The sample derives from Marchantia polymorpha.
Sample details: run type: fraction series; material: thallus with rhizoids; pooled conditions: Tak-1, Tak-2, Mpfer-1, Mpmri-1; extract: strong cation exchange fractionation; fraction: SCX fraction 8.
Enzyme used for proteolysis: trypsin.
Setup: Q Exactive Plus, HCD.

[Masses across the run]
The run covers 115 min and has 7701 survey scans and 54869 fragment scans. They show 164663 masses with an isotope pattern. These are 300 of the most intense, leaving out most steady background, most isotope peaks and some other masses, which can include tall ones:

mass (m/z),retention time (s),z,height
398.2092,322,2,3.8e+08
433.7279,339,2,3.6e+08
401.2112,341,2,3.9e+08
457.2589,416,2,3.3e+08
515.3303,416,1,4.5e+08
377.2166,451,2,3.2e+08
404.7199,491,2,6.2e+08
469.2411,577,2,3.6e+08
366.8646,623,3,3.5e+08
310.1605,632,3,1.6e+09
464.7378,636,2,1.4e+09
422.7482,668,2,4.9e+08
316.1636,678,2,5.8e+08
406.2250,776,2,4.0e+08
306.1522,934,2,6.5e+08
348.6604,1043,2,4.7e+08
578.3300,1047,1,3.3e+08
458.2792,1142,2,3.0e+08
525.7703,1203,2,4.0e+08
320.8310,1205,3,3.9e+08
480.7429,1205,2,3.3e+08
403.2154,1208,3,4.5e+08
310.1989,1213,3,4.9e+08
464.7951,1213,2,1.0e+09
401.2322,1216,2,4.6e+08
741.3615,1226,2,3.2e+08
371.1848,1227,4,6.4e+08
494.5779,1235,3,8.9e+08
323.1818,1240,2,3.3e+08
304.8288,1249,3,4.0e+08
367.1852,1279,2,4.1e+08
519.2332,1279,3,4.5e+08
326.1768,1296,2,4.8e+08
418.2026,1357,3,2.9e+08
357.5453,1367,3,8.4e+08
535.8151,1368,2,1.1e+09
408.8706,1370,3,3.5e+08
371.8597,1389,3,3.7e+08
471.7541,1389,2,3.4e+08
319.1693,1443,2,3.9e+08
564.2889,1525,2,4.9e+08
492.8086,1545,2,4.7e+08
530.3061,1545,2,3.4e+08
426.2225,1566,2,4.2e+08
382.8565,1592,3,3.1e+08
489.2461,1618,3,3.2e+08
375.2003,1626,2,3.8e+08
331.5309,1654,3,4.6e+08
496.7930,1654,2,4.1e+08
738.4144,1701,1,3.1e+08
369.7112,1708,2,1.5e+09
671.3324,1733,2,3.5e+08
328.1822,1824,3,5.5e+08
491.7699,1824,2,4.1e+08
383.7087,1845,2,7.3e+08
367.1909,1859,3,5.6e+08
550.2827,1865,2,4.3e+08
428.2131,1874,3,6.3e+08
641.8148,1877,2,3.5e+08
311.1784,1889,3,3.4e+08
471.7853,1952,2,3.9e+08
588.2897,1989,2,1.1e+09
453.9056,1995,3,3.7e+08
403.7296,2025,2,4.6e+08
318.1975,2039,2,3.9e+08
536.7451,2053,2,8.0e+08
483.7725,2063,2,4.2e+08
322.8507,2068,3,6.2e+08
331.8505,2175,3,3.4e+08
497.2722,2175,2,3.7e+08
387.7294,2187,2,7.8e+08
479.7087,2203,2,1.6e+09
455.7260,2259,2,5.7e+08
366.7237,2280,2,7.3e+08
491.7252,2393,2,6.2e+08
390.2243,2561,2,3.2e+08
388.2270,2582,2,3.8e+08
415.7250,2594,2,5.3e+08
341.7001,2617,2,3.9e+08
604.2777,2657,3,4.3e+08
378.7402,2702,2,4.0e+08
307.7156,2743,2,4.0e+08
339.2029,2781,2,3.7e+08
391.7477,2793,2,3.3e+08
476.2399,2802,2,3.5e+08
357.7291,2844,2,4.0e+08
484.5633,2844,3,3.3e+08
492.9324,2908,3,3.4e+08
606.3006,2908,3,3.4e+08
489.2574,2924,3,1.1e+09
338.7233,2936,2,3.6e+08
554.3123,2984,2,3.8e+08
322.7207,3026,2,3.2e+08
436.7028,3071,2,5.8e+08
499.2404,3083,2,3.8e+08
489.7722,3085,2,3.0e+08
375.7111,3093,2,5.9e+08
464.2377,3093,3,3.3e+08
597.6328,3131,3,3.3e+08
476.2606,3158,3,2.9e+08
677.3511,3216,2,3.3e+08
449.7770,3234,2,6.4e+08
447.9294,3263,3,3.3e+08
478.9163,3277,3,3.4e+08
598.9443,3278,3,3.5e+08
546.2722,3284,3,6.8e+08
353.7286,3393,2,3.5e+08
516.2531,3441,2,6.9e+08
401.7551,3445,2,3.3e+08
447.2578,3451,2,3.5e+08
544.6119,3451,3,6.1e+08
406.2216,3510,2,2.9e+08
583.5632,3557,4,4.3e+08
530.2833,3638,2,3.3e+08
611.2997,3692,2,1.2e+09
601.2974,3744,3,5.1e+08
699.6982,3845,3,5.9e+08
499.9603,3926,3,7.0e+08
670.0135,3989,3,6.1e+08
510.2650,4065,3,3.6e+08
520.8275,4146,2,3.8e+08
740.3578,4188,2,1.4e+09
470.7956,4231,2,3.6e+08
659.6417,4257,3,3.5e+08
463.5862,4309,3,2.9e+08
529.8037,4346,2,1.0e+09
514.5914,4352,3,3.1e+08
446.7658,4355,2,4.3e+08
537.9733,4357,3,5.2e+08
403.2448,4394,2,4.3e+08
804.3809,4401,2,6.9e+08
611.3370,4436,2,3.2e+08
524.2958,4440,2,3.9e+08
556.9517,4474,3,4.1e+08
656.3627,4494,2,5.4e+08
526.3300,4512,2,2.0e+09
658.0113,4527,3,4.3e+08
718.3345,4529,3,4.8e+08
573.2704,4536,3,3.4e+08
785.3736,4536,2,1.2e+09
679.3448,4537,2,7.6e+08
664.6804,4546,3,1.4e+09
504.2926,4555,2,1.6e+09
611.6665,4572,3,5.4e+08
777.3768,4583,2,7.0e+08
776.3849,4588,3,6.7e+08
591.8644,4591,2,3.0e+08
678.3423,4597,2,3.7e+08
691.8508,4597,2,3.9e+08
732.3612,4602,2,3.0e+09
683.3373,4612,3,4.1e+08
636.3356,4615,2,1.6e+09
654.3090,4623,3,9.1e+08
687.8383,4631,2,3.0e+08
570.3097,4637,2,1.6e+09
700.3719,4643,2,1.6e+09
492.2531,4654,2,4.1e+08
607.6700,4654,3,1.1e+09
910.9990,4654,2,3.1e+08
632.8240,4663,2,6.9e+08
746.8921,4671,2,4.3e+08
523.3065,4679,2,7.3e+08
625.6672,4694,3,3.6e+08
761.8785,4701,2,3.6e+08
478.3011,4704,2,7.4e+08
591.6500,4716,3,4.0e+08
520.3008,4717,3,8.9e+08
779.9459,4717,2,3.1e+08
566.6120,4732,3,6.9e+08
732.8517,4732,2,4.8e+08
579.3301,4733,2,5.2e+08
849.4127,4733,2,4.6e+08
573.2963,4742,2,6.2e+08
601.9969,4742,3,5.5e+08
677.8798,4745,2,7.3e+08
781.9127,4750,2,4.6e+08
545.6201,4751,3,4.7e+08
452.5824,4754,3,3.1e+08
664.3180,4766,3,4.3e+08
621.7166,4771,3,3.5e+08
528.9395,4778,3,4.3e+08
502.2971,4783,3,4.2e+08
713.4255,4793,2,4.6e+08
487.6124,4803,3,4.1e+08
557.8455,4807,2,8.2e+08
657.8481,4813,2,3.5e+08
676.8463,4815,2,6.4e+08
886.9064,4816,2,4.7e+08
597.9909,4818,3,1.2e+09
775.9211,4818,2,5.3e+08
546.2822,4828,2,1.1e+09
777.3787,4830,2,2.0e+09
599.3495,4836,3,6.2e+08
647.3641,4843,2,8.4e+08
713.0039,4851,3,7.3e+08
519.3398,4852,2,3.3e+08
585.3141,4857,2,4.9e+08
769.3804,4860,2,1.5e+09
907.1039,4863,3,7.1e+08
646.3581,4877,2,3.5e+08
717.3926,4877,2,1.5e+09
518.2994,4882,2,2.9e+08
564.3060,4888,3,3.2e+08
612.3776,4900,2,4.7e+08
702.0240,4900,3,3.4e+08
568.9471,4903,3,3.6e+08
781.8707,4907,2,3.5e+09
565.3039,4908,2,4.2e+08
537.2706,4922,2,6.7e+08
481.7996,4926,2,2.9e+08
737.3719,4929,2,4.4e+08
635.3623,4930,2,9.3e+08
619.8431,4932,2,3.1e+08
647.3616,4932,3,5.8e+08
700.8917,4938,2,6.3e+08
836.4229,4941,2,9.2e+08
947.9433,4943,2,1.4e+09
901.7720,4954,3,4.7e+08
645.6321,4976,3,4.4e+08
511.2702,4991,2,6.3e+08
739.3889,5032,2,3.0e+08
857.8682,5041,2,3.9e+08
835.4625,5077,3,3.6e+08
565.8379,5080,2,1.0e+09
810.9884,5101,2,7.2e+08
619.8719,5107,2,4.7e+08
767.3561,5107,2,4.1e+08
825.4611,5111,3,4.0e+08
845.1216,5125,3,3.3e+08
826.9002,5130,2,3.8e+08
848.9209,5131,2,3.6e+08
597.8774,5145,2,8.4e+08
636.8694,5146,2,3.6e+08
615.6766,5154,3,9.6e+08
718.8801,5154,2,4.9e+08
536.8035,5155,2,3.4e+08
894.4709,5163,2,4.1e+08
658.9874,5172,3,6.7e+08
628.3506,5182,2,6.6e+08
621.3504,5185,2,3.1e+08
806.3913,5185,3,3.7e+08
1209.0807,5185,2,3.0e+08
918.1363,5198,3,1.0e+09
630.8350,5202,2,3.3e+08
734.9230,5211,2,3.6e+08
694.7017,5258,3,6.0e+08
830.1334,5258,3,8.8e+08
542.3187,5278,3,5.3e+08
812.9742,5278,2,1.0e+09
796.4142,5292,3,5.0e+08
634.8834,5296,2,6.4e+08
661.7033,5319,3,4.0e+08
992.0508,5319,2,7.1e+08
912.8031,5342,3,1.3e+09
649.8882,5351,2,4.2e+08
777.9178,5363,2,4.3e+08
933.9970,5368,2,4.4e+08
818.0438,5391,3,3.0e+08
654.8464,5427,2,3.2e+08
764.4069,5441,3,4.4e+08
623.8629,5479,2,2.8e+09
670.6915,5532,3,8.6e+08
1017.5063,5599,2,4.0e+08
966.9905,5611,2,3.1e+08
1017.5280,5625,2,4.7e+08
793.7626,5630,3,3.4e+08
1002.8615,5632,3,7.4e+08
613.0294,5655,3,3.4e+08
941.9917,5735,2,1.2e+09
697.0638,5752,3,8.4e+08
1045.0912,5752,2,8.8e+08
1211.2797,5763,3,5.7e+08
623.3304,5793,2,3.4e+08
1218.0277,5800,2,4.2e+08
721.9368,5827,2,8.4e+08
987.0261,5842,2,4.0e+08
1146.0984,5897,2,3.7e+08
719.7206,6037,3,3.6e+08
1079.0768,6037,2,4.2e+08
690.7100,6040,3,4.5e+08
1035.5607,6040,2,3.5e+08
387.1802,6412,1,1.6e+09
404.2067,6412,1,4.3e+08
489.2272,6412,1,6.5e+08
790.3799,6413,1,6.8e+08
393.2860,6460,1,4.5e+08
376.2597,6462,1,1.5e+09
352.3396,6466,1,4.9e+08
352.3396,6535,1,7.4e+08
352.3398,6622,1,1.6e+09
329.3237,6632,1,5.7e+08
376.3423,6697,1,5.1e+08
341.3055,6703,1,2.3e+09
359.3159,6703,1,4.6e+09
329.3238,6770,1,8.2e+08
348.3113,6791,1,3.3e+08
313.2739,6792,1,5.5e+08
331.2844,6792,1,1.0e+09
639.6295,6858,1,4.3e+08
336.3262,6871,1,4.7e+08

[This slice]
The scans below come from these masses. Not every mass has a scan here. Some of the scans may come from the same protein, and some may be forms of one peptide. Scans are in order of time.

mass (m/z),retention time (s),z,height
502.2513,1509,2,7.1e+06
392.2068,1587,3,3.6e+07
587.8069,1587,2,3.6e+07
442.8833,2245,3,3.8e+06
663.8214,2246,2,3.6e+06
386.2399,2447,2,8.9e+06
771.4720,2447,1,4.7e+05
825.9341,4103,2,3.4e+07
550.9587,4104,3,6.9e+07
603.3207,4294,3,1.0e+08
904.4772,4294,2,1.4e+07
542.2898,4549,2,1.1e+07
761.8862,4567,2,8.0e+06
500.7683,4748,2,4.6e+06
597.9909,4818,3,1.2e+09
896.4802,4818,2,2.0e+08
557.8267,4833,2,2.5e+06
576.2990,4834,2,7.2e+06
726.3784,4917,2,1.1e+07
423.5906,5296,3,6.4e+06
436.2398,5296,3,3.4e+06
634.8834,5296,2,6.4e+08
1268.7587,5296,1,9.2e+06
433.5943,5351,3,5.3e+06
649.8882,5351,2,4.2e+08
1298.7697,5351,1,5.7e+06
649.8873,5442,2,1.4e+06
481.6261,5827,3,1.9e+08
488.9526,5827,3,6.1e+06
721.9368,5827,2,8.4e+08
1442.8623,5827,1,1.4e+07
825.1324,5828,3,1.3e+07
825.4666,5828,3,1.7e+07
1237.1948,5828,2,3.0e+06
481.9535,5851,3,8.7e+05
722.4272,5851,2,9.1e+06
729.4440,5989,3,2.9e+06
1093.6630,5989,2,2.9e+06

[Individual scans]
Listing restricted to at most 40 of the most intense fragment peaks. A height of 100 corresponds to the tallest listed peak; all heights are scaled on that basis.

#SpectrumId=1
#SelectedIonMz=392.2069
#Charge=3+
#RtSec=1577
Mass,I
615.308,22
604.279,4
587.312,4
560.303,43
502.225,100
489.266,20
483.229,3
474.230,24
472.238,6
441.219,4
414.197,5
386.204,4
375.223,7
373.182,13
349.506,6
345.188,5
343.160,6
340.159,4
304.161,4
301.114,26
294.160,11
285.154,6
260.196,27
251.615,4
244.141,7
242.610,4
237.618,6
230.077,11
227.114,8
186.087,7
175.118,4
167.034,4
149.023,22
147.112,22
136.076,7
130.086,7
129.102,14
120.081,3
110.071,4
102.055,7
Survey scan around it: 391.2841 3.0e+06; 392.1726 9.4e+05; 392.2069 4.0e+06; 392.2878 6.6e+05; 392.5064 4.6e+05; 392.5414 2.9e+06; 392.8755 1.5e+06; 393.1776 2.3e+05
Ion assignments: 147.112 = y1 | 260.196 = y2 | 375.223 = y3 | 489.266 = y4 | 560.303 = y5 | 244.141 = b2 | 373.182 = b3 | 502.225 = b4 | 251.615 = b4^2 | 615.308 = b5 | 129.102 = y1-H2O | 130.086 = y1-NH3 | 472.238 = y4-NH3 | 227.114 = b2-NH3 | 242.610 = b4-H2O^2 | 345.188 = a3 | 474.230 = a4 | 587.312 = a5 | 386.204 = p-H2O^3 | 186.087 = internal AN | 230.077 = internal ND | 301.114 = internal AND | 343.160 = internal NDI | 414.197 = internal IAND | 102.055 = immonium E
Rank 1: SREEIANDIK, 0.99
Protein: ATP-dependent Clp protease proteolytic subunit (AXG93_4735s1030, A0A176WNJ4)

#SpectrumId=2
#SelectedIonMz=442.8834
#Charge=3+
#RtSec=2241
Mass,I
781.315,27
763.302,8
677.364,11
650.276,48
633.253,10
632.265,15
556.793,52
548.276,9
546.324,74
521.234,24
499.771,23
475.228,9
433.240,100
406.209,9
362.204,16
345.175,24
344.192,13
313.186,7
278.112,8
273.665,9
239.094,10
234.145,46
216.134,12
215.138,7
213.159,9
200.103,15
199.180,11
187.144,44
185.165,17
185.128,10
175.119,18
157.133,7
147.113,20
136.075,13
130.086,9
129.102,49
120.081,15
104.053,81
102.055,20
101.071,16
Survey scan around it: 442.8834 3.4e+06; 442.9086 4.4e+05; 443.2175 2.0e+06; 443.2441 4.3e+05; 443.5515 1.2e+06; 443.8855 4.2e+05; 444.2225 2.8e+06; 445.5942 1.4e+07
Ion assignments: 147.113 = y1 | 234.145 = y2 | 362.204 = y3 | 433.240 = y4 | 546.324 = y5 | 273.665 = y5^2 | 677.364 = y6 | 406.209 = b3 | 521.234 = b4 | 650.276 = b5 | 781.315 = b6 | 129.102 = y1-H2O | 130.086 = y1-NH3 | 216.134 = y2-H2O | 344.192 = y3-H2O | 345.175 = y3-NH3 | 632.265 = b5-H2O | 633.253 = b5-NH3 | 763.302 = b6-H2O | 157.133 = internal LA-CO | 185.128 = internal LA | 200.103 = internal AQ | 278.112 = internal NY | 313.186 = internal LAQ | 101.071 = immonium Q | 102.055 = immonium E | 104.053 = immonium M | 136.075 = immonium Y
Rank 1: KNYDEMLAQSK, 0.99
Protein: ATP-dependent Clp protease proteolytic subunit (AXG93_4735s1030, A0A176WNJ4)

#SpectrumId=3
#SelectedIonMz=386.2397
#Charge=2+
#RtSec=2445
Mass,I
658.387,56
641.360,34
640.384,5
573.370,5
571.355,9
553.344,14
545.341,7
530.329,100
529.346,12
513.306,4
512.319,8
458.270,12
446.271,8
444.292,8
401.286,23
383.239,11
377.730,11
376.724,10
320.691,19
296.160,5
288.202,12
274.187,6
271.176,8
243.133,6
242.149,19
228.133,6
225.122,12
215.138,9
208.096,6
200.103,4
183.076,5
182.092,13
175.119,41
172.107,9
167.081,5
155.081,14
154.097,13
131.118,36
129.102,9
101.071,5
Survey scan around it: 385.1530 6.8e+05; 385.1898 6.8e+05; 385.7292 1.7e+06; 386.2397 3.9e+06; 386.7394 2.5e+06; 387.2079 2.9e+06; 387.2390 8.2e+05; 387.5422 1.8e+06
Ion assignments: 175.119 = y1 | 288.202 = y2 | 401.286 = y3 | 530.329 = y4 | 658.387 = y6 | 242.149 = b3 | 271.176 = y2-NH3 | 512.319 = y4-H2O | 513.306 = y4-NH3 | 641.360 = y6-NH3 | 320.691 = y6-H2O^2 | 377.730 = p-NH3^2 | 215.138 = internal EI-CO | 225.122 = internal EI-H2O | 243.133 = internal EI
Rank 1: LGAEILR, 0.85 / EIGALIR, 0.15
The evidence is split between these peptides.
Protein: HRDC domain-containing protein (AXG93_2556s1170, A0A176VG03)

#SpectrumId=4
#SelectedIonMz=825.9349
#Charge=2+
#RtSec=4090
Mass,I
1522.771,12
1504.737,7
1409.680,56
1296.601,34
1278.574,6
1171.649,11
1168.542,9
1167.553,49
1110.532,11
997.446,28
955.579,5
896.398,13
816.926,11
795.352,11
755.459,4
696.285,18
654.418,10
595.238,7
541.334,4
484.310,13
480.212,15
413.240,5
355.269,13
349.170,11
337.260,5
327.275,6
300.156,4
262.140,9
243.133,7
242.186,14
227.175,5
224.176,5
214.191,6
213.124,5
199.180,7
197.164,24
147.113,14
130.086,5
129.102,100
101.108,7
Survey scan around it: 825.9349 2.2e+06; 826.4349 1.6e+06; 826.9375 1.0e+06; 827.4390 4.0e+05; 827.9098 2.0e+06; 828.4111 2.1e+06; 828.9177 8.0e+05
Ion assignments: 147.113 = y1 | 262.140 = y2 | 349.170 = y3 | 480.212 = y4 | 595.238 = y5 | 696.285 = y6 | 795.352 = y7 | 896.398 = y8 | 997.446 = y9 | 1110.532 = y10 | 1167.553 = y11 | 1296.601 = y12 | 1409.680 = y13 | 1522.771 = y14 | 242.186 = b2 | 355.269 = b3 | 484.310 = b4 | 541.334 = b5 | 654.418 = b6 | 755.459 = b7 | 955.579 = b9 | 1171.649 = b11 | 1504.737 = b14 | 129.102 = y1-H2O | 130.086 = y1-NH3 | 1278.574 = y12-H2O | 224.176 = b2-H2O | 337.260 = b3-H2O | 101.108 = a1 | 214.191 = a2 | 327.275 = a3 | 816.926 = p-H2O^2 | 199.180 = internal II-CO | 227.175 = internal II | 243.133 = internal IE | 300.156 = internal IEG | 413.240 = internal IIEG
Rank 1: KIIEGLTTVTDMSDK, 0.99
Protein: Uncharacterized protein (MARPO_0112s0050, A0A2R6WC40)

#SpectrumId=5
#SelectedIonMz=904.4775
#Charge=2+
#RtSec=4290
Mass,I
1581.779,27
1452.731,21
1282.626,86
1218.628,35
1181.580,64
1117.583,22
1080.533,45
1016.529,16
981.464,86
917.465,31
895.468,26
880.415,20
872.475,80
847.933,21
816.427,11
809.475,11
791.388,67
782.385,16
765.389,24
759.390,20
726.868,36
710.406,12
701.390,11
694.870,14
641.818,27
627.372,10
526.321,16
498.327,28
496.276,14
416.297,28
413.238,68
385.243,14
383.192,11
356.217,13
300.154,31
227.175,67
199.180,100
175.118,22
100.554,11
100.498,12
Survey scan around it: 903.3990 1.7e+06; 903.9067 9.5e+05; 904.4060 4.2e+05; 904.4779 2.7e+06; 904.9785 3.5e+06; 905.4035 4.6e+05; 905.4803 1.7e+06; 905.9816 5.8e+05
Ion assignments: 175.118 = y1 | 416.297 = y3 | 765.389 = y6 | 880.415 = y7 | 981.464 = y8 | 1080.533 = y9 | 1181.580 = y10 | 1282.626 = y11 | 641.818 = y11^2 | 1452.731 = y13 | 726.868 = y13^2 | 1581.779 = y14 | 791.388 = y14^2 | 847.933 = y15^2 | 227.175 = b2 | 356.217 = b3 | 413.238 = b4 | 526.321 = b5 | 627.372 = b6 | 701.390 = y6-CH4SO | 917.465 = y8-CH4SO | 1016.529 = y9-CH4SO | 1117.583 = y10-CH4SO | 1218.628 = y11-CH4SO | 694.870 = y13-CH4SO^2 | 759.390 = y14-CH4SO^2 | 782.385 = y14-H2O^2 | 710.406 = b7-H2O | 809.475 = b8-H2O | 199.180 = a2 | 385.243 = a4 | 498.327 = a5 | 872.475 = p-CH4SO^2 | 895.468 = p-H2O^2 | 300.154 = internal IEG
Rank 1: IIEGLTTVTDM(+15.99)SDKLR, 0.99
Protein: Uncharacterized protein (MARPO_0112s0050, A0A2R6WC40)

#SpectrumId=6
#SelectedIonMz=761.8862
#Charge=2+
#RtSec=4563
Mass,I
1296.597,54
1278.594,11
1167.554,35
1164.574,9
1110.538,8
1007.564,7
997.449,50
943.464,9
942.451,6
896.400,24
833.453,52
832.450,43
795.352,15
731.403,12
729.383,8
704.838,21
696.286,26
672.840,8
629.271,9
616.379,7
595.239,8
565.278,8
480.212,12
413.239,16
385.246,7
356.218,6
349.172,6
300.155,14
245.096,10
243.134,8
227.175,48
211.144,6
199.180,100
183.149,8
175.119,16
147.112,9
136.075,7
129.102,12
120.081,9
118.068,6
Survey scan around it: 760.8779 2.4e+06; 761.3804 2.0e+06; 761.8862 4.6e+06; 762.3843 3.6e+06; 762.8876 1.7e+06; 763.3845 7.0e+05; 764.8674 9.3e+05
Relative to scan 4, the neutral mass is about 128.10 Da lighter. Recurring here: scan 4's y5, y6, y7, y8, y9, y10, y11 and y12. Shifted by that mass: that scan's b3 to 227.175 (b2 here), b4 to 356.218 (b3 here), b5 to 413.239 (b4 here).
Ion assignments: 147.112 = y1 | 349.172 = y3 | 480.212 = y4 | 595.239 = y5 | 696.286 = y6 | 795.352 = y7 | 896.400 = y8 | 997.449 = y9 | 1110.538 = y10 | 1167.554 = y11 | 1296.597 = y12 | 227.175 = b2 | 356.218 = b3 | 413.239 = b4 | 129.102 = y1-H2O | 1278.594 = y12-H2O | 199.180 = a2 | 385.246 = a4 | 243.134 = internal IE | 300.155 = internal IEG
Rank 1: IIEGLTTVTDMSDK, 0.99
Protein: Uncharacterized protein (MARPO_0112s0050, A0A2R6WC40)

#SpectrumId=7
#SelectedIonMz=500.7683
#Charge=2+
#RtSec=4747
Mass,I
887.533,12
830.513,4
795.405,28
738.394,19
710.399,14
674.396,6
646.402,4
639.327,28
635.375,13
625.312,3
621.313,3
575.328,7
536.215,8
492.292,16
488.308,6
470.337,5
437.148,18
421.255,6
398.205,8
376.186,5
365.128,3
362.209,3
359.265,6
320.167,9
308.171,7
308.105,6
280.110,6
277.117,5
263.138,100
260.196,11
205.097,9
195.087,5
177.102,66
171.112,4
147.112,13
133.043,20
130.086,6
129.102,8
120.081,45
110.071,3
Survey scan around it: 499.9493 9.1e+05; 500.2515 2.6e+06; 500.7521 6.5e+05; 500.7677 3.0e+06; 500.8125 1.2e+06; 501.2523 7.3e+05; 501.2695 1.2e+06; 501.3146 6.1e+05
Ion assignments: 263.138 = y2 | 362.209 = y3 | 195.087 = b2 | 308.171 = b3 | 421.255 = b4 | 492.292 = b5 | 639.327 = b6 | 320.167 = b6^2 | 738.394 = b7 | 575.328 = b6-CH4SO | 621.313 = b6-H2O | 674.396 = b7-CH4SO | 710.399 = a7 | 171.112 = internal GI | 110.071 = immonium H | 120.081 = immonium F
Rank 1: HGIIAM(+15.99)VPF, 0.85 / HGLIAM(+15.99)VPF, 0.15
Mass alone cannot separate the I and L versions.
Protein: Uncharacterized protein (MARPO_0112s0050, A0A2R6WC40)

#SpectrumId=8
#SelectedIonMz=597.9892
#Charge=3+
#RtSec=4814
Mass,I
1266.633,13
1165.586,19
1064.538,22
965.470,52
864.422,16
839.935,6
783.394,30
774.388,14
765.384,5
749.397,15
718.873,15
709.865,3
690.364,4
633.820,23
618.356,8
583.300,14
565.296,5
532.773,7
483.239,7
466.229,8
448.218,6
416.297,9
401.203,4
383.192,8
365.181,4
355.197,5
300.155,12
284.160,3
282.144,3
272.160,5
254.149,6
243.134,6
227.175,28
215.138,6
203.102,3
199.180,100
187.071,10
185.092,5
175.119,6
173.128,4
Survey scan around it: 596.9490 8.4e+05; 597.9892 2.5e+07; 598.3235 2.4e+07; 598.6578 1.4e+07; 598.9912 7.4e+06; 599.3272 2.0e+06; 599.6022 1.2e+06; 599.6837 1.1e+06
Against scan 5, the neutral mass is about 15.99 Da lighter. The peaks in common include that scan's b2, y1 and y3. Shifted by that mass: that scan's y6 to 749.397, y7 to 864.422, y8 to 965.470, y9 to 1064.538, y10 to 1165.586.
Ion assignments: 175.119 = y1 | 416.297 = y3 | 618.356 = y5 | 749.397 = y6 | 864.422 = y7 | 965.470 = y8 | 483.239 = y8^2 | 1064.538 = y9 | 532.773 = y9^2 | 1165.586 = y10 | 583.300 = y10^2 | 1266.633 = y11 | 633.820 = y11^2 | 690.364 = y12^2 | 718.873 = y13^2 | 783.394 = y14^2 | 839.935 = y15^2 | 227.175 = b2 | 709.865 = y13-H2O^2 | 774.388 = y14-H2O^2 | 199.180 = a2 | 185.092 = internal TT-H2O | 187.071 = internal EG | 203.102 = internal TT | 215.138 = internal LT | 243.134 = internal IE | 254.149 = internal GLT-H2O | 272.160 = internal GLT | 282.144 = internal IEG-H2O | 300.155 = internal IEG | 401.203 = internal EGLT
Rank 1: IIEGLTTVTDMSDKLR, 0.99
Protein: Uncharacterized protein (MARPO_0112s0050, A0A2R6WC40)

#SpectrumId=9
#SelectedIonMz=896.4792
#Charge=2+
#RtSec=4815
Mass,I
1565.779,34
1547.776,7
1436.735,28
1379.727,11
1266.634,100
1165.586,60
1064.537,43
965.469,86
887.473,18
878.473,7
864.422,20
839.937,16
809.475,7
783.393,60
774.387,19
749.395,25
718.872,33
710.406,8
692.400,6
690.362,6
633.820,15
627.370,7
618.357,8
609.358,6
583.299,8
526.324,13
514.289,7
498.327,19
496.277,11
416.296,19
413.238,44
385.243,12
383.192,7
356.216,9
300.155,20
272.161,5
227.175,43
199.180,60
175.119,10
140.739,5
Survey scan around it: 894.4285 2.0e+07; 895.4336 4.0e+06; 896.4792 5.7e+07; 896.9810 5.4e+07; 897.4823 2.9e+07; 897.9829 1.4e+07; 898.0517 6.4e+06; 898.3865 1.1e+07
Same neutral mass as scan 8, in a different charge state and at about the same time. Shared peaks include that scan's y10, y10^2, y11, y11^2, y12^2, y13^2, y14^2 and y15^2.
Ion assignments: 175.119 = y1 | 416.296 = y3 | 618.357 = y5 | 749.395 = y6 | 864.422 = y7 | 965.469 = y8 | 1064.537 = y9 | 1165.586 = y10 | 583.299 = y10^2 | 1266.634 = y11 | 633.820 = y11^2 | 1379.727 = y12 | 690.362 = y12^2 | 1436.735 = y13 | 718.872 = y13^2 | 1565.779 = y14 | 783.393 = y14^2 | 839.937 = y15^2 | 227.175 = b2 | 356.216 = b3 | 413.238 = b4 | 526.324 = b5 | 627.370 = b6 | 1547.776 = y14-H2O | 774.387 = y14-H2O^2 | 609.358 = b6-H2O | 710.406 = b7-H2O | 809.475 = b8-H2O | 199.180 = a2 | 385.243 = a4 | 498.327 = a5 | 887.473 = p-H2O^2 | 272.161 = internal GLT | 300.155 = internal IEG
Rank 1: IIEGLTTVTDMSDKLR, 0.99
Protein: Uncharacterized protein (MARPO_0112s0050, A0A2R6WC40)

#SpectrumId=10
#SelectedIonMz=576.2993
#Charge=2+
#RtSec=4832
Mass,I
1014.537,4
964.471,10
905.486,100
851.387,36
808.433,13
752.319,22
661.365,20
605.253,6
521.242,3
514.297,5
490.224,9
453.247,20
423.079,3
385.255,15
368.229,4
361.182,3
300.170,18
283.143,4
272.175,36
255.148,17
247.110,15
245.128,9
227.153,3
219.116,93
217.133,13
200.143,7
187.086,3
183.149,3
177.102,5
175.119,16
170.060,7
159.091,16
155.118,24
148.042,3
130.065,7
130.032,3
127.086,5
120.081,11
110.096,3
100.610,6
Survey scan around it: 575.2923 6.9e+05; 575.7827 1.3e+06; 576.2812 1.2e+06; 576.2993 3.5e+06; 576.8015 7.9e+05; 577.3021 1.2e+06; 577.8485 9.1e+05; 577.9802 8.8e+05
Ion assignments: 175.119 = y1 | 385.255 = y3 | 514.297 = y4 | 661.365 = y5 | 808.433 = y6 | 905.486 = y7 | 453.247 = y7^2 | 247.110 = b2 | 368.229 = y3-NH3 | 219.116 = a2 | 217.133 = internal PF-CO | 245.128 = internal PF | 521.242 = internal PFFE | 120.081 = immonium F
Rank 1: M(+15.99)VPFFEPIR, 0.99
Protein: Uncharacterized protein (MARPO_0112s0050, A0A2R6WC40)

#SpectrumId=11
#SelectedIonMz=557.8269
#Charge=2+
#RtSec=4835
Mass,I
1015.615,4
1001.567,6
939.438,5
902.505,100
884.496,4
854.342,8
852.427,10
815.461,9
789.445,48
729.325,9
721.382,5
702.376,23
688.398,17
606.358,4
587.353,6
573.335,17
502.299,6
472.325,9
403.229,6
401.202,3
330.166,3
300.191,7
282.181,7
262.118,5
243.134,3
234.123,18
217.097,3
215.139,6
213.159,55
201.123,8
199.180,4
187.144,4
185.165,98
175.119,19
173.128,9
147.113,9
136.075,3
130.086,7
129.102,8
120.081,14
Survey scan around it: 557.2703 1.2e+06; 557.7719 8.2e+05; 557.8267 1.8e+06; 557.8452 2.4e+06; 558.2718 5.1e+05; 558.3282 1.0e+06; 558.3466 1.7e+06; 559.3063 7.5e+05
Ion assignments: 175.119 = y1 | 403.229 = y3 | 502.299 = y4 | 573.335 = y5 | 702.376 = y6 | 815.461 = y7 | 1001.567 = y9 | 213.159 = b2 | 300.191 = b3 | 282.181 = b3-H2O | 185.165 = a2 | 173.128 = internal SL-CO | 201.123 = internal SL | 215.139 = internal LE-CO | 243.134 = internal LE | 330.166 = internal SLE | 401.202 = internal SLEA
Rank 1: LVSLEAVIDR, 0.99
Protein: Uncharacterized protein (MARPO_0112s0050, A0A2R6WC40)

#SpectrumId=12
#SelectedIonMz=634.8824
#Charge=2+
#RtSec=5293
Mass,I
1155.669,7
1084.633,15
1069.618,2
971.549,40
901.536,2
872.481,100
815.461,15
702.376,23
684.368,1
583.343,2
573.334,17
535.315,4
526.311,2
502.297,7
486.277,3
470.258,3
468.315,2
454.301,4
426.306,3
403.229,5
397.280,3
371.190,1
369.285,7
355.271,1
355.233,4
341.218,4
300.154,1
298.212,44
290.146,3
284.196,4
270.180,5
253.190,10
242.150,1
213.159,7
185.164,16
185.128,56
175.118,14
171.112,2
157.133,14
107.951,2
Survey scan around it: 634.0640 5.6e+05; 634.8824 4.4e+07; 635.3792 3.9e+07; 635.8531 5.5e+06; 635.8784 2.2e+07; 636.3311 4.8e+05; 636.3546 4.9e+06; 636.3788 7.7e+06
Ion assignments: 175.118 = y1 | 290.146 = y2 | 403.229 = y3 | 502.297 = y4 | 573.334 = y5 | 702.376 = y6 | 815.461 = y7 | 872.481 = y8 | 971.549 = y9 | 486.277 = y9^2 | 1084.633 = y10 | 1155.669 = y11 | 185.128 = b2 | 298.212 = b3 | 397.280 = b4 | 454.301 = b5 | 684.368 = y6-H2O | 157.133 = a2 | 369.285 = a4 | 426.306 = a5 | 171.112 = internal GL | 185.164 = internal LV-CO | 213.159 = internal LV | 270.180 = internal LVG | 284.196 = internal ALV | 300.154 = internal GLE | 341.218 = internal ALVG | 371.190 = internal GLEA
Rank 1: IALVGLEAVIDR, 0.99
Protein: Uncharacterized protein (MARPO_0112s0050, A0A2R6WC40)
Probable co-eluting peptide: ISPATLLAELNK (2+, m/z 635.37): 470.258 = b5 | 583.343 = b6 | 901.536 = y8 | 1069.618 = y10

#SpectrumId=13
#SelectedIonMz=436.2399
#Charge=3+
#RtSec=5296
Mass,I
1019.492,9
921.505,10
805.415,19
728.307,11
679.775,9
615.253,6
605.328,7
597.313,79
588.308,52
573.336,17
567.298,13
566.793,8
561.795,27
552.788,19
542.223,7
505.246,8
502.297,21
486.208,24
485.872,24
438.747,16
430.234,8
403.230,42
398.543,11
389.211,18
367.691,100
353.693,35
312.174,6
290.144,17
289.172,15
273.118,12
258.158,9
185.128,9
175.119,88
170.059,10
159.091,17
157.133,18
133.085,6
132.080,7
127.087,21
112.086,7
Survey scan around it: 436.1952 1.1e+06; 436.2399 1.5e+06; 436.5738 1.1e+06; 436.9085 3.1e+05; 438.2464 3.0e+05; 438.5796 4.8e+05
Against scan 12, the neutral mass is about 37.95 Da heavier. Recurring here: scan 12's b2, y1, y2, y3, y4 and y5. Moved by the same mass, divided by the ion's charge: scan 12's y9^2 to 505.246.
Ion assignments: 175.119 = y1 | 290.144 = y2 | 403.230 = y3 | 502.297 = y4 | 573.336 = y5 | 505.246 = y9^2 | 561.795 = y10^2 | 597.313 = y11^2 | 398.543 = y11^3 | 185.128 = b2 | 805.415 = b8 | 273.118 = y2-NH3 | 552.788 = y10-H2O^2 | 588.308 = y11-H2O^2 | 157.133 = a2 | 430.234 = p-H2O^3 | 112.086 = immonium R-NH3
Rank 1: IALVGLEAVIDR and a calcium ion in place of two protons (+37.947 Da), position not fixed by the fragments, 0.90
Protein: Uncharacterized protein (MARPO_0112s0050, A0A2R6WC40)

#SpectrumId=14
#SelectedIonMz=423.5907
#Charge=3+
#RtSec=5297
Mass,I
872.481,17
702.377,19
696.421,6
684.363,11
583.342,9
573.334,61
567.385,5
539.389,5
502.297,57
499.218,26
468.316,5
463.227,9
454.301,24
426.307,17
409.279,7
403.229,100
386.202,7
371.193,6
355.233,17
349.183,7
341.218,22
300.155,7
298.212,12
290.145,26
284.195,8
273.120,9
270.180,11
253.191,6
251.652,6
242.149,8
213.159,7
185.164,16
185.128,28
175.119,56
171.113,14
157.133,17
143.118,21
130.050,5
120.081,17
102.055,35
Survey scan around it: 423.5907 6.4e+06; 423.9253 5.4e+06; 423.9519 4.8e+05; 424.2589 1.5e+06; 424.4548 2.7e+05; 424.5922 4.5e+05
The same neutral mass as scan 12, at another charge and at about the same time. The peaks in common include that scan's b5, y1, y2, y3, y4, y5, y6 and y8.
Ion assignments: 175.119 = y1 | 290.145 = y2 | 403.229 = y3 | 502.297 = y4 | 251.652 = y4^2 | 573.334 = y5 | 702.377 = y6 | 872.481 = y8 | 185.128 = b2 | 298.212 = b3 | 454.301 = b5 | 567.385 = b6 | 696.421 = b7 | 273.120 = y2-NH3 | 386.202 = y3-NH3 | 684.363 = y6-H2O | 157.133 = a2 | 426.307 = a5 | 539.389 = a6 | 143.118 = internal GL-CO | 171.113 = internal GL | 185.164 = internal LV-CO | 213.159 = internal LV | 270.180 = internal LVG | 284.195 = internal ALV | 300.155 = internal GLE | 341.218 = internal ALVG | 371.193 = internal GLEA | 102.055 = immonium E
Rank 1: IALVGLEAVIDR, 0.99
Protein: Uncharacterized protein (MARPO_0112s0050, A0A2R6WC40)

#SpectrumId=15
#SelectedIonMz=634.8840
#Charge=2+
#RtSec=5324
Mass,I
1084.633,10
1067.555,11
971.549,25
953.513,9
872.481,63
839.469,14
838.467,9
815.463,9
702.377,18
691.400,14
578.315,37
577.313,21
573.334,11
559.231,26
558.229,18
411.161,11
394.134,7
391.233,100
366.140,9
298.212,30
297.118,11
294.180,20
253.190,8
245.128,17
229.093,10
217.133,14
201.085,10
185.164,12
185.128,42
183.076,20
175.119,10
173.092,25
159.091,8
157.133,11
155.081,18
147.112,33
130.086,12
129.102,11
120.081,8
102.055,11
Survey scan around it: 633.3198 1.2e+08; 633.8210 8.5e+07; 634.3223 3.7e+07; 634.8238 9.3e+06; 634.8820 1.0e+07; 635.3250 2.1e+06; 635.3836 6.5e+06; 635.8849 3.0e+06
The same neutral mass as scan 14, at another charge and at about the same time. Shared peaks include scan 14's b2, b3, y1, y5, y6 and y8.
Ion assignments: 175.119 = y1 | 573.334 = y5 | 702.377 = y6 | 815.463 = y7 | 872.481 = y8 | 971.549 = y9 | 1084.633 = y10 | 185.128 = b2 | 298.212 = b3 | 157.133 = a2 | 102.055 = immonium E
Rank 1: IALVGLEAVIDR, 0.99
Protein: Uncharacterized protein (MARPO_0112s0050, A0A2R6WC40)

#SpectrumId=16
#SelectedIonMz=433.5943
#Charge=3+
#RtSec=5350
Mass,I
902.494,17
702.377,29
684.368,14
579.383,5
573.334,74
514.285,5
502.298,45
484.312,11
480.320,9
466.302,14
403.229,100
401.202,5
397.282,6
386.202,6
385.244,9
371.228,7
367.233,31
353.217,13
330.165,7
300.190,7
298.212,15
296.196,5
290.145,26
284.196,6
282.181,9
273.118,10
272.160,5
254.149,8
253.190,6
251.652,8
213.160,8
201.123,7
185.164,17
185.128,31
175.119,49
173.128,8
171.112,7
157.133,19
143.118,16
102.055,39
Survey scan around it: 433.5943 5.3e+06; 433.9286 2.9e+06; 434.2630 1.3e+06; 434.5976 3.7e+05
Relative to scan 11, the neutral mass is about 184.12 Da heavier. The peaks in common include scan 11's y1, y3, y4, y5 and y6. Shifted by that mass: that scan's b2 to 397.282 (b4 here), b3 to 484.312 (b5 here).
Ion assignments: 175.119 = y1 | 290.145 = y2 | 403.229 = y3 | 502.298 = y4 | 251.652 = y4^2 | 573.334 = y5 | 702.377 = y6 | 902.494 = y8 | 185.128 = b2 | 298.212 = b3 | 397.282 = b4 | 484.312 = b5 | 273.118 = y2-NH3 | 386.202 = y3-NH3 | 684.368 = y6-H2O | 466.302 = b5-H2O | 579.383 = b6-H2O | 157.133 = a2 | 143.118 = internal AV-CO | 171.112 = internal AV | 173.128 = internal SL-CO | 185.164 = internal LV-CO | 201.123 = internal SL | 213.160 = internal LV | 282.181 = internal LVS-H2O | 284.196 = internal ALV | 300.190 = internal LVS | 330.165 = internal SLE | 371.228 = internal ALVS | 401.202 = internal SLEA | 102.055 = immonium E
Rank 1: IALVSLEAVIDR, 0.99
Protein: Uncharacterized protein (MARPO_0112s0050, A0A2R6WC40)

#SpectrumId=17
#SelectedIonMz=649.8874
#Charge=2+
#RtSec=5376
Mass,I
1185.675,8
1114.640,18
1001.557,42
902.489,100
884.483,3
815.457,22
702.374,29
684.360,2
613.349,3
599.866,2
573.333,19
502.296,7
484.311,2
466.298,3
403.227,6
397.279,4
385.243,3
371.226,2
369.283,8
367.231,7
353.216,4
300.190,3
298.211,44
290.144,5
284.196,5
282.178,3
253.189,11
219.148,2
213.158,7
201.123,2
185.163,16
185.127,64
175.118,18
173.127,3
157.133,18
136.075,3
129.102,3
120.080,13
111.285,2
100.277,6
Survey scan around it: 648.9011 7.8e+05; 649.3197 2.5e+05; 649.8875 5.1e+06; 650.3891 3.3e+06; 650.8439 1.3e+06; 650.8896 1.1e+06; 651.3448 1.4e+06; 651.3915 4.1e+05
The same neutral mass as scan 16, at another charge and at about the same time. Recurring here: that scan's b5, y1, y2, y3, y4, y5, y6 and y8.
Ion assignments: 175.118 = y1 | 290.144 = y2 | 403.227 = y3 | 502.296 = y4 | 573.333 = y5 | 702.374 = y6 | 815.457 = y7 | 902.489 = y8 | 1001.557 = y9 | 1114.640 = y10 | 1185.675 = y11 | 185.127 = b2 | 298.211 = b3 | 397.279 = b4 | 484.311 = b5 | 684.360 = y6-H2O | 884.483 = y8-H2O | 466.298 = b5-H2O | 157.133 = a2 | 369.283 = a4 | 173.127 = internal SL-CO | 185.163 = internal LV-CO | 201.123 = internal SL | 213.158 = internal LV | 282.178 = internal LVS-H2O | 284.196 = internal ALV | 300.190 = internal LVS | 371.226 = internal ALVS
Rank 1: IALVSLEAVIDR, 0.99
Protein: Uncharacterized protein (MARPO_0112s0050, A0A2R6WC40)

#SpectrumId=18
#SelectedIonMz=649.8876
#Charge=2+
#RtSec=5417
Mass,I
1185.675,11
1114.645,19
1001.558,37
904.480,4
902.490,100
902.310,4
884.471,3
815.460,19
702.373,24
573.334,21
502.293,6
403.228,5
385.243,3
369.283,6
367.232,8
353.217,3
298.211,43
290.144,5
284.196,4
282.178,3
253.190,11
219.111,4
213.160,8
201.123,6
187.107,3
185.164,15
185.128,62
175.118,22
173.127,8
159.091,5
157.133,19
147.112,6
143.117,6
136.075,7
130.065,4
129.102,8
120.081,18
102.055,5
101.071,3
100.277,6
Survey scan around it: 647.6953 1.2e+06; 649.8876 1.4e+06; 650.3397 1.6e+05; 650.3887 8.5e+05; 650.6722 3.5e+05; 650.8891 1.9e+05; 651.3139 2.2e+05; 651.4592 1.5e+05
The same precursor as scan 17. Recurring here: scan 17's y4, y5, y6, y7, y8, y9, y10 and y11.
Ion assignments: 175.118 = y1 | 290.144 = y2 | 403.228 = y3 | 502.293 = y4 | 573.334 = y5 | 702.373 = y6 | 815.460 = y7 | 902.490 = y8 | 1001.558 = y9 | 1114.645 = y10 | 1185.675 = y11 | 185.128 = b2 | 298.211 = b3 | 884.471 = y8-H2O | 157.133 = a2 | 173.127 = internal SL-CO | 185.164 = internal LV-CO | 187.107 = internal VS | 201.123 = internal SL | 213.160 = internal LV | 284.196 = internal ALV | 102.055 = immonium E
Rank 1: IALVSLEAVIDR, 0.99
Protein: Uncharacterized protein (MARPO_0112s0050, A0A2R6WC40)

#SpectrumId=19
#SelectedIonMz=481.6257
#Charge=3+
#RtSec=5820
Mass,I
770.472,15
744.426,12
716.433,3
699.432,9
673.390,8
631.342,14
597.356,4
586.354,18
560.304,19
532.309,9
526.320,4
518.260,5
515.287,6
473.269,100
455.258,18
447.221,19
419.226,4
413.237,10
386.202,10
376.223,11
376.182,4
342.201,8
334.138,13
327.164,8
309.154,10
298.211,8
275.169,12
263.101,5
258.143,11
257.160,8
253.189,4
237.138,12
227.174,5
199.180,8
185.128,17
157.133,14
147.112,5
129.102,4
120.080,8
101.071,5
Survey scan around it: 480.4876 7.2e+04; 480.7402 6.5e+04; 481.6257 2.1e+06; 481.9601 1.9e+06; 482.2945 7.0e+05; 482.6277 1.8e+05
Ion assignments: 147.112 = y1 | 275.169 = y2 | 473.269 = y4 | 237.138 = y4^2 | 586.354 = y5 | 699.432 = y6 | 770.472 = y7 | 185.128 = b2 | 447.221 = b4 | 560.304 = b5 | 673.390 = b6 | 744.426 = b7 | 129.102 = y1-H2O | 257.160 = y2-H2O | 258.143 = y2-NH3 | 455.258 = y4-H2O | 157.133 = a2 | 419.226 = a4 | 532.309 = a5 | 716.433 = a7 | 199.180 = internal LI-CO | 227.174 = internal LI | 263.101 = internal FD | 298.211 = internal LIA | 309.154 = internal PTQ-H2O | 327.164 = internal PTQ | 334.138 = internal AFD | 342.201 = internal DLI | 376.182 = internal FDL | 413.237 = internal DLIA | 101.071 = immonium Q | 120.080 = immonium F
Rank 1: LAFDLIALIPTQK, 0.99
Protein: Uncharacterized protein (MARPO_0112s0050, A0A2R6WC40)

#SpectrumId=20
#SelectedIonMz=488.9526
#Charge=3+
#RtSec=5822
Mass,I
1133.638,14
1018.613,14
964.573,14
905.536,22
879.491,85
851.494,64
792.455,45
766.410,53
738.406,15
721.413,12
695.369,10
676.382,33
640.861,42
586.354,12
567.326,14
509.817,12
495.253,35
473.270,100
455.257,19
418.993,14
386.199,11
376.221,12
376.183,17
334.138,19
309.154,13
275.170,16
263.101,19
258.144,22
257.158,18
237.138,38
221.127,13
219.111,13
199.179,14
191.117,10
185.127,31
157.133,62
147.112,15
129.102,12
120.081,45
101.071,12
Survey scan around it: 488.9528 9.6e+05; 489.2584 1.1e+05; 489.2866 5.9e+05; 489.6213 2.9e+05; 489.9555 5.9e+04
Ion assignments: no ion series assigned
Rank 1: unidentified

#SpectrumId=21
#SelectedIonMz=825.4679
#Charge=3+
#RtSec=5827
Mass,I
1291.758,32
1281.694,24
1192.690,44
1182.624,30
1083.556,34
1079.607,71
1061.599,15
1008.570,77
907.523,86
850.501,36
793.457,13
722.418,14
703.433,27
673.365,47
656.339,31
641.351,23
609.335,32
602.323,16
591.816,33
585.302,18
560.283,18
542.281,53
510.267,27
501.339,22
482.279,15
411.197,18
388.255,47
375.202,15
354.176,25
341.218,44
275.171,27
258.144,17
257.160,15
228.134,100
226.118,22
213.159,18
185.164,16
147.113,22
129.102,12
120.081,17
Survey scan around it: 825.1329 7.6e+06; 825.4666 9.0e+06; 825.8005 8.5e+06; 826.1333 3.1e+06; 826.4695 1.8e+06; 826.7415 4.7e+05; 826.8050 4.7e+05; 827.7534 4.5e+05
Ion assignments: 147.113 = y1 | 275.171 = y2 | 388.255 = y3 | 501.339 = y4 | 703.433 = y6 | 850.501 = y7 | 907.523 = y8 | 1008.570 = y9 | 1079.607 = y10 | 1192.690 = y11 | 1291.758 = y12 | 228.134 = b2 | 341.218 = b3 | 602.323 = b5 | 673.365 = b6 | 1083.556 = b10 | 1182.624 = b11 | 1281.694 = b12 | 129.102 = y1-H2O | 257.160 = y2-H2O | 258.144 = y2-NH3 | 1061.599 = y10-H2O | 585.302 = b5-NH3 | 656.339 = b6-NH3 | 185.164 = internal VI-CO | 213.159 = internal VI | 226.118 = internal PQ | 354.176 = internal PQQ | 375.202 = internal NIF | 411.197 = internal NAPQ | 510.267 = internal PQQGV | 609.335 = internal PQQGVV | 120.081 = immonium F
Rank 1: INIFNAPQQGVVIATGFTTIIQK picked at isotope +1, 0.99
Protein: Uncharacterized protein (MARPO_0112s0050, A0A2R6WC40)

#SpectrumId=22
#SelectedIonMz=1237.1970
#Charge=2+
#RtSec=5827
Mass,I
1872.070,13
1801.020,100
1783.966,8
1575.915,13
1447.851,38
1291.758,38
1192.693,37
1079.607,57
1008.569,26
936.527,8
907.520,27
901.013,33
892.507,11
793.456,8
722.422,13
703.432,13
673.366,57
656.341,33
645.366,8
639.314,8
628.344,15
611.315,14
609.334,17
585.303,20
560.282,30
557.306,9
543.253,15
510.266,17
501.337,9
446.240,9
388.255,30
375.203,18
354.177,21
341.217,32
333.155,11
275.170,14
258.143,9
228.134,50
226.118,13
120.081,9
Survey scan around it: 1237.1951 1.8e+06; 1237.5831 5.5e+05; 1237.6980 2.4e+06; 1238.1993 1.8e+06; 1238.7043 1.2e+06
Ion assignments: 275.170 = y2 | 388.255 = y3 | 501.337 = y4 | 703.432 = y6 | 907.520 = y8 | 1008.569 = y9 | 1079.607 = y10 | 1192.693 = y11 | 1291.758 = y12 | 1447.851 = y14 | 1575.915 = y15 | 1801.020 = y17 | 901.013 = y17^2 | 1872.070 = y18 | 936.527 = y18^2 | 228.134 = b2 | 341.217 = b3 | 673.366 = b6 | 258.143 = y2-NH3 | 892.507 = y17-NH3^2 | 585.303 = b5-NH3 | 656.341 = b6-NH3 | 645.366 = a6 | 226.118 = internal PQ | 333.155 = internal FNA | 354.177 = internal PQQ | 375.203 = internal NIF | 446.240 = internal IFNA | 510.266 = internal PQQGV | 609.334 = internal PQQGVV | 120.081 = immonium F
Rank 1: INIFNAPQQGVVIATGFTTIIQK, 0.99
Protein: Uncharacterized protein (MARPO_0112s0050, A0A2R6WC40)

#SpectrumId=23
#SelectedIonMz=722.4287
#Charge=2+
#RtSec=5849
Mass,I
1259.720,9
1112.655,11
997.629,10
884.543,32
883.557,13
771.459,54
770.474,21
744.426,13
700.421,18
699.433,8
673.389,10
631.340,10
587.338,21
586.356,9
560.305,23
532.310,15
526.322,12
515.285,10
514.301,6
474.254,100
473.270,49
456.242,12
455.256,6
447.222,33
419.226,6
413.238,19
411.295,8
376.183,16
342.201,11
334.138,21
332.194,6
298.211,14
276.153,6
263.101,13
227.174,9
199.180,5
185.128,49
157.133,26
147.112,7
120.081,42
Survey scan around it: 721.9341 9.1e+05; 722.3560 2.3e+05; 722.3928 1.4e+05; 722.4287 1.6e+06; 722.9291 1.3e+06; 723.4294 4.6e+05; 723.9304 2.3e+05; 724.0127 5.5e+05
Compared with scan 19, the neutral mass is about 0.99 Da heavier. The peaks in common include scan 19's b2, b4, b5, b6, b7 and y1. Shifted by that mass: that scan's y2 to 276.153, y4 to 474.254, y5 to 587.338, y6 to 700.421, y7 to 771.459.
Ion assignments: 147.112 = y1 | 276.153 = y2 | 474.254 = y4 | 587.338 = y5 | 700.421 = y6 | 771.459 = y7 | 884.543 = y8 | 997.629 = y9 | 1112.655 = y10 | 1259.720 = y11 | 185.128 = b2 | 332.194 = b3 | 447.222 = b4 | 560.305 = b5 | 673.389 = b6 | 744.426 = b7 | 456.242 = y4-H2O | 342.201 = y6-NH3^2 | 157.133 = a2 | 419.226 = a4 | 532.310 = a5 | 199.180 = internal LI-CO | 227.174 = internal LI | 263.101 = internal FD | 298.211 = internal LIA | 334.138 = internal AFD | 376.183 = internal FDL | 411.295 = internal LIAL | 413.238 = internal DLIA | 120.081 = immonium F
Rank 1: LAFDLIALIPTQ(+0.98)K, 0.98
Protein: Uncharacterized protein (MARPO_0112s0050, A0A2R6WC40)

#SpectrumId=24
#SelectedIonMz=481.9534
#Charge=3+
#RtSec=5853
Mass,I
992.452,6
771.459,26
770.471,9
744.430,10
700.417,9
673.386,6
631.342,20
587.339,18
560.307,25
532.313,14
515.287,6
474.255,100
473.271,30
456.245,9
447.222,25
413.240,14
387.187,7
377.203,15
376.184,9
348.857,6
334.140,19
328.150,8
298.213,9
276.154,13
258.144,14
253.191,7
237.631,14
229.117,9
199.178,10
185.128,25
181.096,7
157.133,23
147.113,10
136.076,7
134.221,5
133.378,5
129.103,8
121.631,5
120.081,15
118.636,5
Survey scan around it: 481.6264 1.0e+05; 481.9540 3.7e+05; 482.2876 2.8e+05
The same neutral mass as scan 23, in a different charge state and at about the same time. Shared peaks include scan 23's b6, b7, y1, y2, y4, y5, y6 and y7.
Ion assignments: 147.113 = y1 | 276.154 = y2 | 377.203 = y3 | 474.255 = y4 | 237.631 = y4^2 | 587.339 = y5 | 700.417 = y6 | 771.459 = y7 | 185.128 = b2 | 447.222 = b4 | 560.307 = b5 | 673.386 = b6 | 744.430 = b7 | 129.103 = y1-H2O | 258.144 = y2-H2O | 456.245 = y4-H2O | 229.117 = y4-NH3^2 | 157.133 = a2 | 532.313 = a5 | 298.213 = internal LIA | 328.150 = internal PTQ(+0.98) | 334.140 = internal AFD | 376.184 = internal FDL | 413.240 = internal DLIA | 120.081 = immonium F
Rank 1: LAFDLIALIPTQ(+0.98)K, 0.99
Protein: Uncharacterized protein (MARPO_0112s0050, A0A2R6WC40)

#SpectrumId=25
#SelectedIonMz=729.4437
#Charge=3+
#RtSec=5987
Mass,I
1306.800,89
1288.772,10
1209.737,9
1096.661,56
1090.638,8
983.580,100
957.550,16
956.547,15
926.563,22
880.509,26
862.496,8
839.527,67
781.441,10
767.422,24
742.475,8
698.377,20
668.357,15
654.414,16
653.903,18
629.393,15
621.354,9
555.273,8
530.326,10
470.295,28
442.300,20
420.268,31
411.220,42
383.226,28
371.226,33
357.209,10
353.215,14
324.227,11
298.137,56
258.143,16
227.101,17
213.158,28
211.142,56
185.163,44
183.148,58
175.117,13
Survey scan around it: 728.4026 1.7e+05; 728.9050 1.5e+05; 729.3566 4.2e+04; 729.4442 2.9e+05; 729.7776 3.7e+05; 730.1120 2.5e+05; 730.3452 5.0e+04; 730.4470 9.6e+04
Ion assignments: 175.117 = y1 | 530.326 = y4 | 629.393 = y5 | 742.475 = y6 | 839.527 = y7 | 420.268 = y7^2 | 926.563 = y8 | 983.580 = y9 | 1096.661 = y10 | 1209.737 = y11 | 1306.800 = y12 | 653.903 = y12^2 | 213.158 = b2 | 371.226 = b4 | 470.295 = b5 | 767.422 = b8 | 880.509 = b9 | 1090.638 = b11 | 353.215 = b4-H2O | 862.496 = b9-H2O | 185.163 = a2 | 442.300 = a5 | 183.148 = internal IP-CO | 211.142 = internal IP | 227.101 = internal PE | 258.143 = internal VTG | 298.137 = internal PEA | 324.227 = internal IPI | 357.209 = internal VTGV | 411.220 = internal PEAI | 621.354 = internal PEAIPI
Rank 1: IVTGVPEAIPIIGSPLVELLR, 0.99
Protein: Cytochrome b6 (petB, P06248)

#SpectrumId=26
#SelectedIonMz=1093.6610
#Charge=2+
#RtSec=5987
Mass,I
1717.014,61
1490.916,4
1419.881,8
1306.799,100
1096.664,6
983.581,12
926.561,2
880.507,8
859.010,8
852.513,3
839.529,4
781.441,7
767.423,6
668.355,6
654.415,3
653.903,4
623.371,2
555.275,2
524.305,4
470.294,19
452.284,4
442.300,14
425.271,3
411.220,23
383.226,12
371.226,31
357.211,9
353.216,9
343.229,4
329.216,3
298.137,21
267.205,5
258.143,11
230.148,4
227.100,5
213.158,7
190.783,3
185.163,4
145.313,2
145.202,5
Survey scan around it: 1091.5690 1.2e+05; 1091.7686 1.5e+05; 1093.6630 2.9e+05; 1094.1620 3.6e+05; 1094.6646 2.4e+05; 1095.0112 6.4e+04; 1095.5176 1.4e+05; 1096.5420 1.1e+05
Same neutral mass as scan 25, at another charge and at about the same time. Shared peaks include scan 25's b8, b9, y7, y8, y9, y10, y12 and y12^2.
Ion assignments: 839.529 = y7 | 926.561 = y8 | 983.581 = y9 | 1096.664 = y10 | 1306.799 = y12 | 653.903 = y12^2 | 1419.881 = y13 | 1490.916 = y14 | 1717.014 = y16 | 859.010 = y16^2 | 213.158 = b2 | 371.226 = b4 | 470.294 = b5 | 767.423 = b8 | 880.507 = b9 | 353.216 = b4-H2O | 452.284 = b5-H2O | 185.163 = a2 | 343.229 = a4 | 442.300 = a5 | 852.513 = a9 | 227.100 = internal PE | 258.143 = internal VTG | 298.137 = internal PEA | 357.211 = internal VTGV | 411.220 = internal PEAI
Rank 1: IVTGVPEAIPIIGSPLVELLR, 0.99
Protein: Cytochrome b6 (petB, P06248)

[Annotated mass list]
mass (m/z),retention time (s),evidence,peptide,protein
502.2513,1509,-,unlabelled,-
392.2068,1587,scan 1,SREEIANDIK,ATP-dependent Clp protease proteolytic subunit (A0A176WNJ4)
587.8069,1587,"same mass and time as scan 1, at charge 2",SREEIANDIK,ATP-dependent Clp protease proteolytic subunit (A0A176WNJ4)
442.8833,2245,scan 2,KNYDEMLAQSK,ATP-dependent Clp protease proteolytic subunit (A0A176WNJ4)
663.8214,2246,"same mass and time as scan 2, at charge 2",KNYDEMLAQSK,ATP-dependent Clp protease proteolytic subunit (A0A176WNJ4)
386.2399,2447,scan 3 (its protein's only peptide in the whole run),LGAEILR,HRDC domain-containing protein (A0A176VG03) (rests on one peptide)
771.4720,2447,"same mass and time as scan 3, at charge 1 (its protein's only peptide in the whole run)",LGAEILR,HRDC domain-containing protein (A0A176VG03) (rests on one peptide)
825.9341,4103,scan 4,KIIEGLTTVTDMSDK,Uncharacterized protein (A0A2R6WC40)
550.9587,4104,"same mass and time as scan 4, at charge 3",KIIEGLTTVTDMSDK,Uncharacterized protein (A0A2R6WC40)
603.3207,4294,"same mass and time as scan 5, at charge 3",IIEGLTTVTDM(+15.99)SDKLR,Uncharacterized protein (A0A2R6WC40)
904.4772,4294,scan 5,IIEGLTTVTDM(+15.99)SDKLR,Uncharacterized protein (A0A2R6WC40)
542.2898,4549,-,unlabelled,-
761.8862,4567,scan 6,IIEGLTTVTDMSDK,Uncharacterized protein (A0A2R6WC40)
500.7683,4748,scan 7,HGIIAM(+15.99)VPF,Uncharacterized protein (A0A2R6WC40)
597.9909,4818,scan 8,IIEGLTTVTDMSDKLR,Uncharacterized protein (A0A2R6WC40)
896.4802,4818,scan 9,IIEGLTTVTDMSDKLR,Uncharacterized protein (A0A2R6WC40)
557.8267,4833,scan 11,LVSLEAVIDR,Uncharacterized protein (A0A2R6WC40)
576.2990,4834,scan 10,M(+15.99)VPFFEPIR,Uncharacterized protein (A0A2R6WC40)
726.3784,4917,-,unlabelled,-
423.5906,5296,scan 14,IALVGLEAVIDR,Uncharacterized protein (A0A2R6WC40)
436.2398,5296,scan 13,"IALVGLEAVIDR plus a calcium ion in place of two protons (+37.947 Da), site not determined",Uncharacterized protein (A0A2R6WC40)
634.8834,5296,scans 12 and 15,IALVGLEAVIDR,Uncharacterized protein (A0A2R6WC40)
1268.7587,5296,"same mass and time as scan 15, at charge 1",IALVGLEAVIDR,Uncharacterized protein (A0A2R6WC40)
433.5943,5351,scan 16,IALVSLEAVIDR,Uncharacterized protein (A0A2R6WC40)
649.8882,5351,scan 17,IALVSLEAVIDR,Uncharacterized protein (A0A2R6WC40)
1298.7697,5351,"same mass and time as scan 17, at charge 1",IALVSLEAVIDR,Uncharacterized protein (A0A2R6WC40)
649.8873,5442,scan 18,IALVSLEAVIDR,Uncharacterized protein (A0A2R6WC40)
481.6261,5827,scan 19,LAFDLIALIPTQK,Uncharacterized protein (A0A2R6WC40)
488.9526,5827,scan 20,unlabelled,-
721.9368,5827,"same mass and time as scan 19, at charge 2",LAFDLIALIPTQK,Uncharacterized protein (A0A2R6WC40)
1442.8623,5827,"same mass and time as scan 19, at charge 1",LAFDLIALIPTQK,Uncharacterized protein (A0A2R6WC40)
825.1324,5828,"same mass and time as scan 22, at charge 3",INIFNAPQQGVVIATGFTTIIQK,Uncharacterized protein (A0A2R6WC40)
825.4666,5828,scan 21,INIFNAPQQGVVIATGFTTIIQK picked at isotope +1,Uncharacterized protein (A0A2R6WC40)
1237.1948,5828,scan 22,INIFNAPQQGVVIATGFTTIIQK,Uncharacterized protein (A0A2R6WC40)
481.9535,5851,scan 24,LAFDLIALIPTQ(+0.98)K,Uncharacterized protein (A0A2R6WC40)
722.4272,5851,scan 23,LAFDLIALIPTQ(+0.98)K,Uncharacterized protein (A0A2R6WC40)
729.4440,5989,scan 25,IVTGVPEAIPIIGSPLVELLR,petB
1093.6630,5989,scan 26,IVTGVPEAIPIIGSPLVELLR,petB

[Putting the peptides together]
- Scans 1 and 2: 2 peptides of ATP-dependent Clp protease proteolytic subunit (AXG93_4735s1030, A0A176WNJ4). These scans cover residues 333-342 and 372-382 of its 401 residues.
- Scans 4, 5, 6, 7, 8, 9, 10, 11, 12, 13, 14, 15, 16, 17, 18, 19, 21, 22, 23 and 24: 10 peptides of Uncharacterized protein (MARPO_0112s0050, A0A2R6WC40). These scans cover residues 303-341, 381-397, 653-664 and 739-761 of its 1076 residues.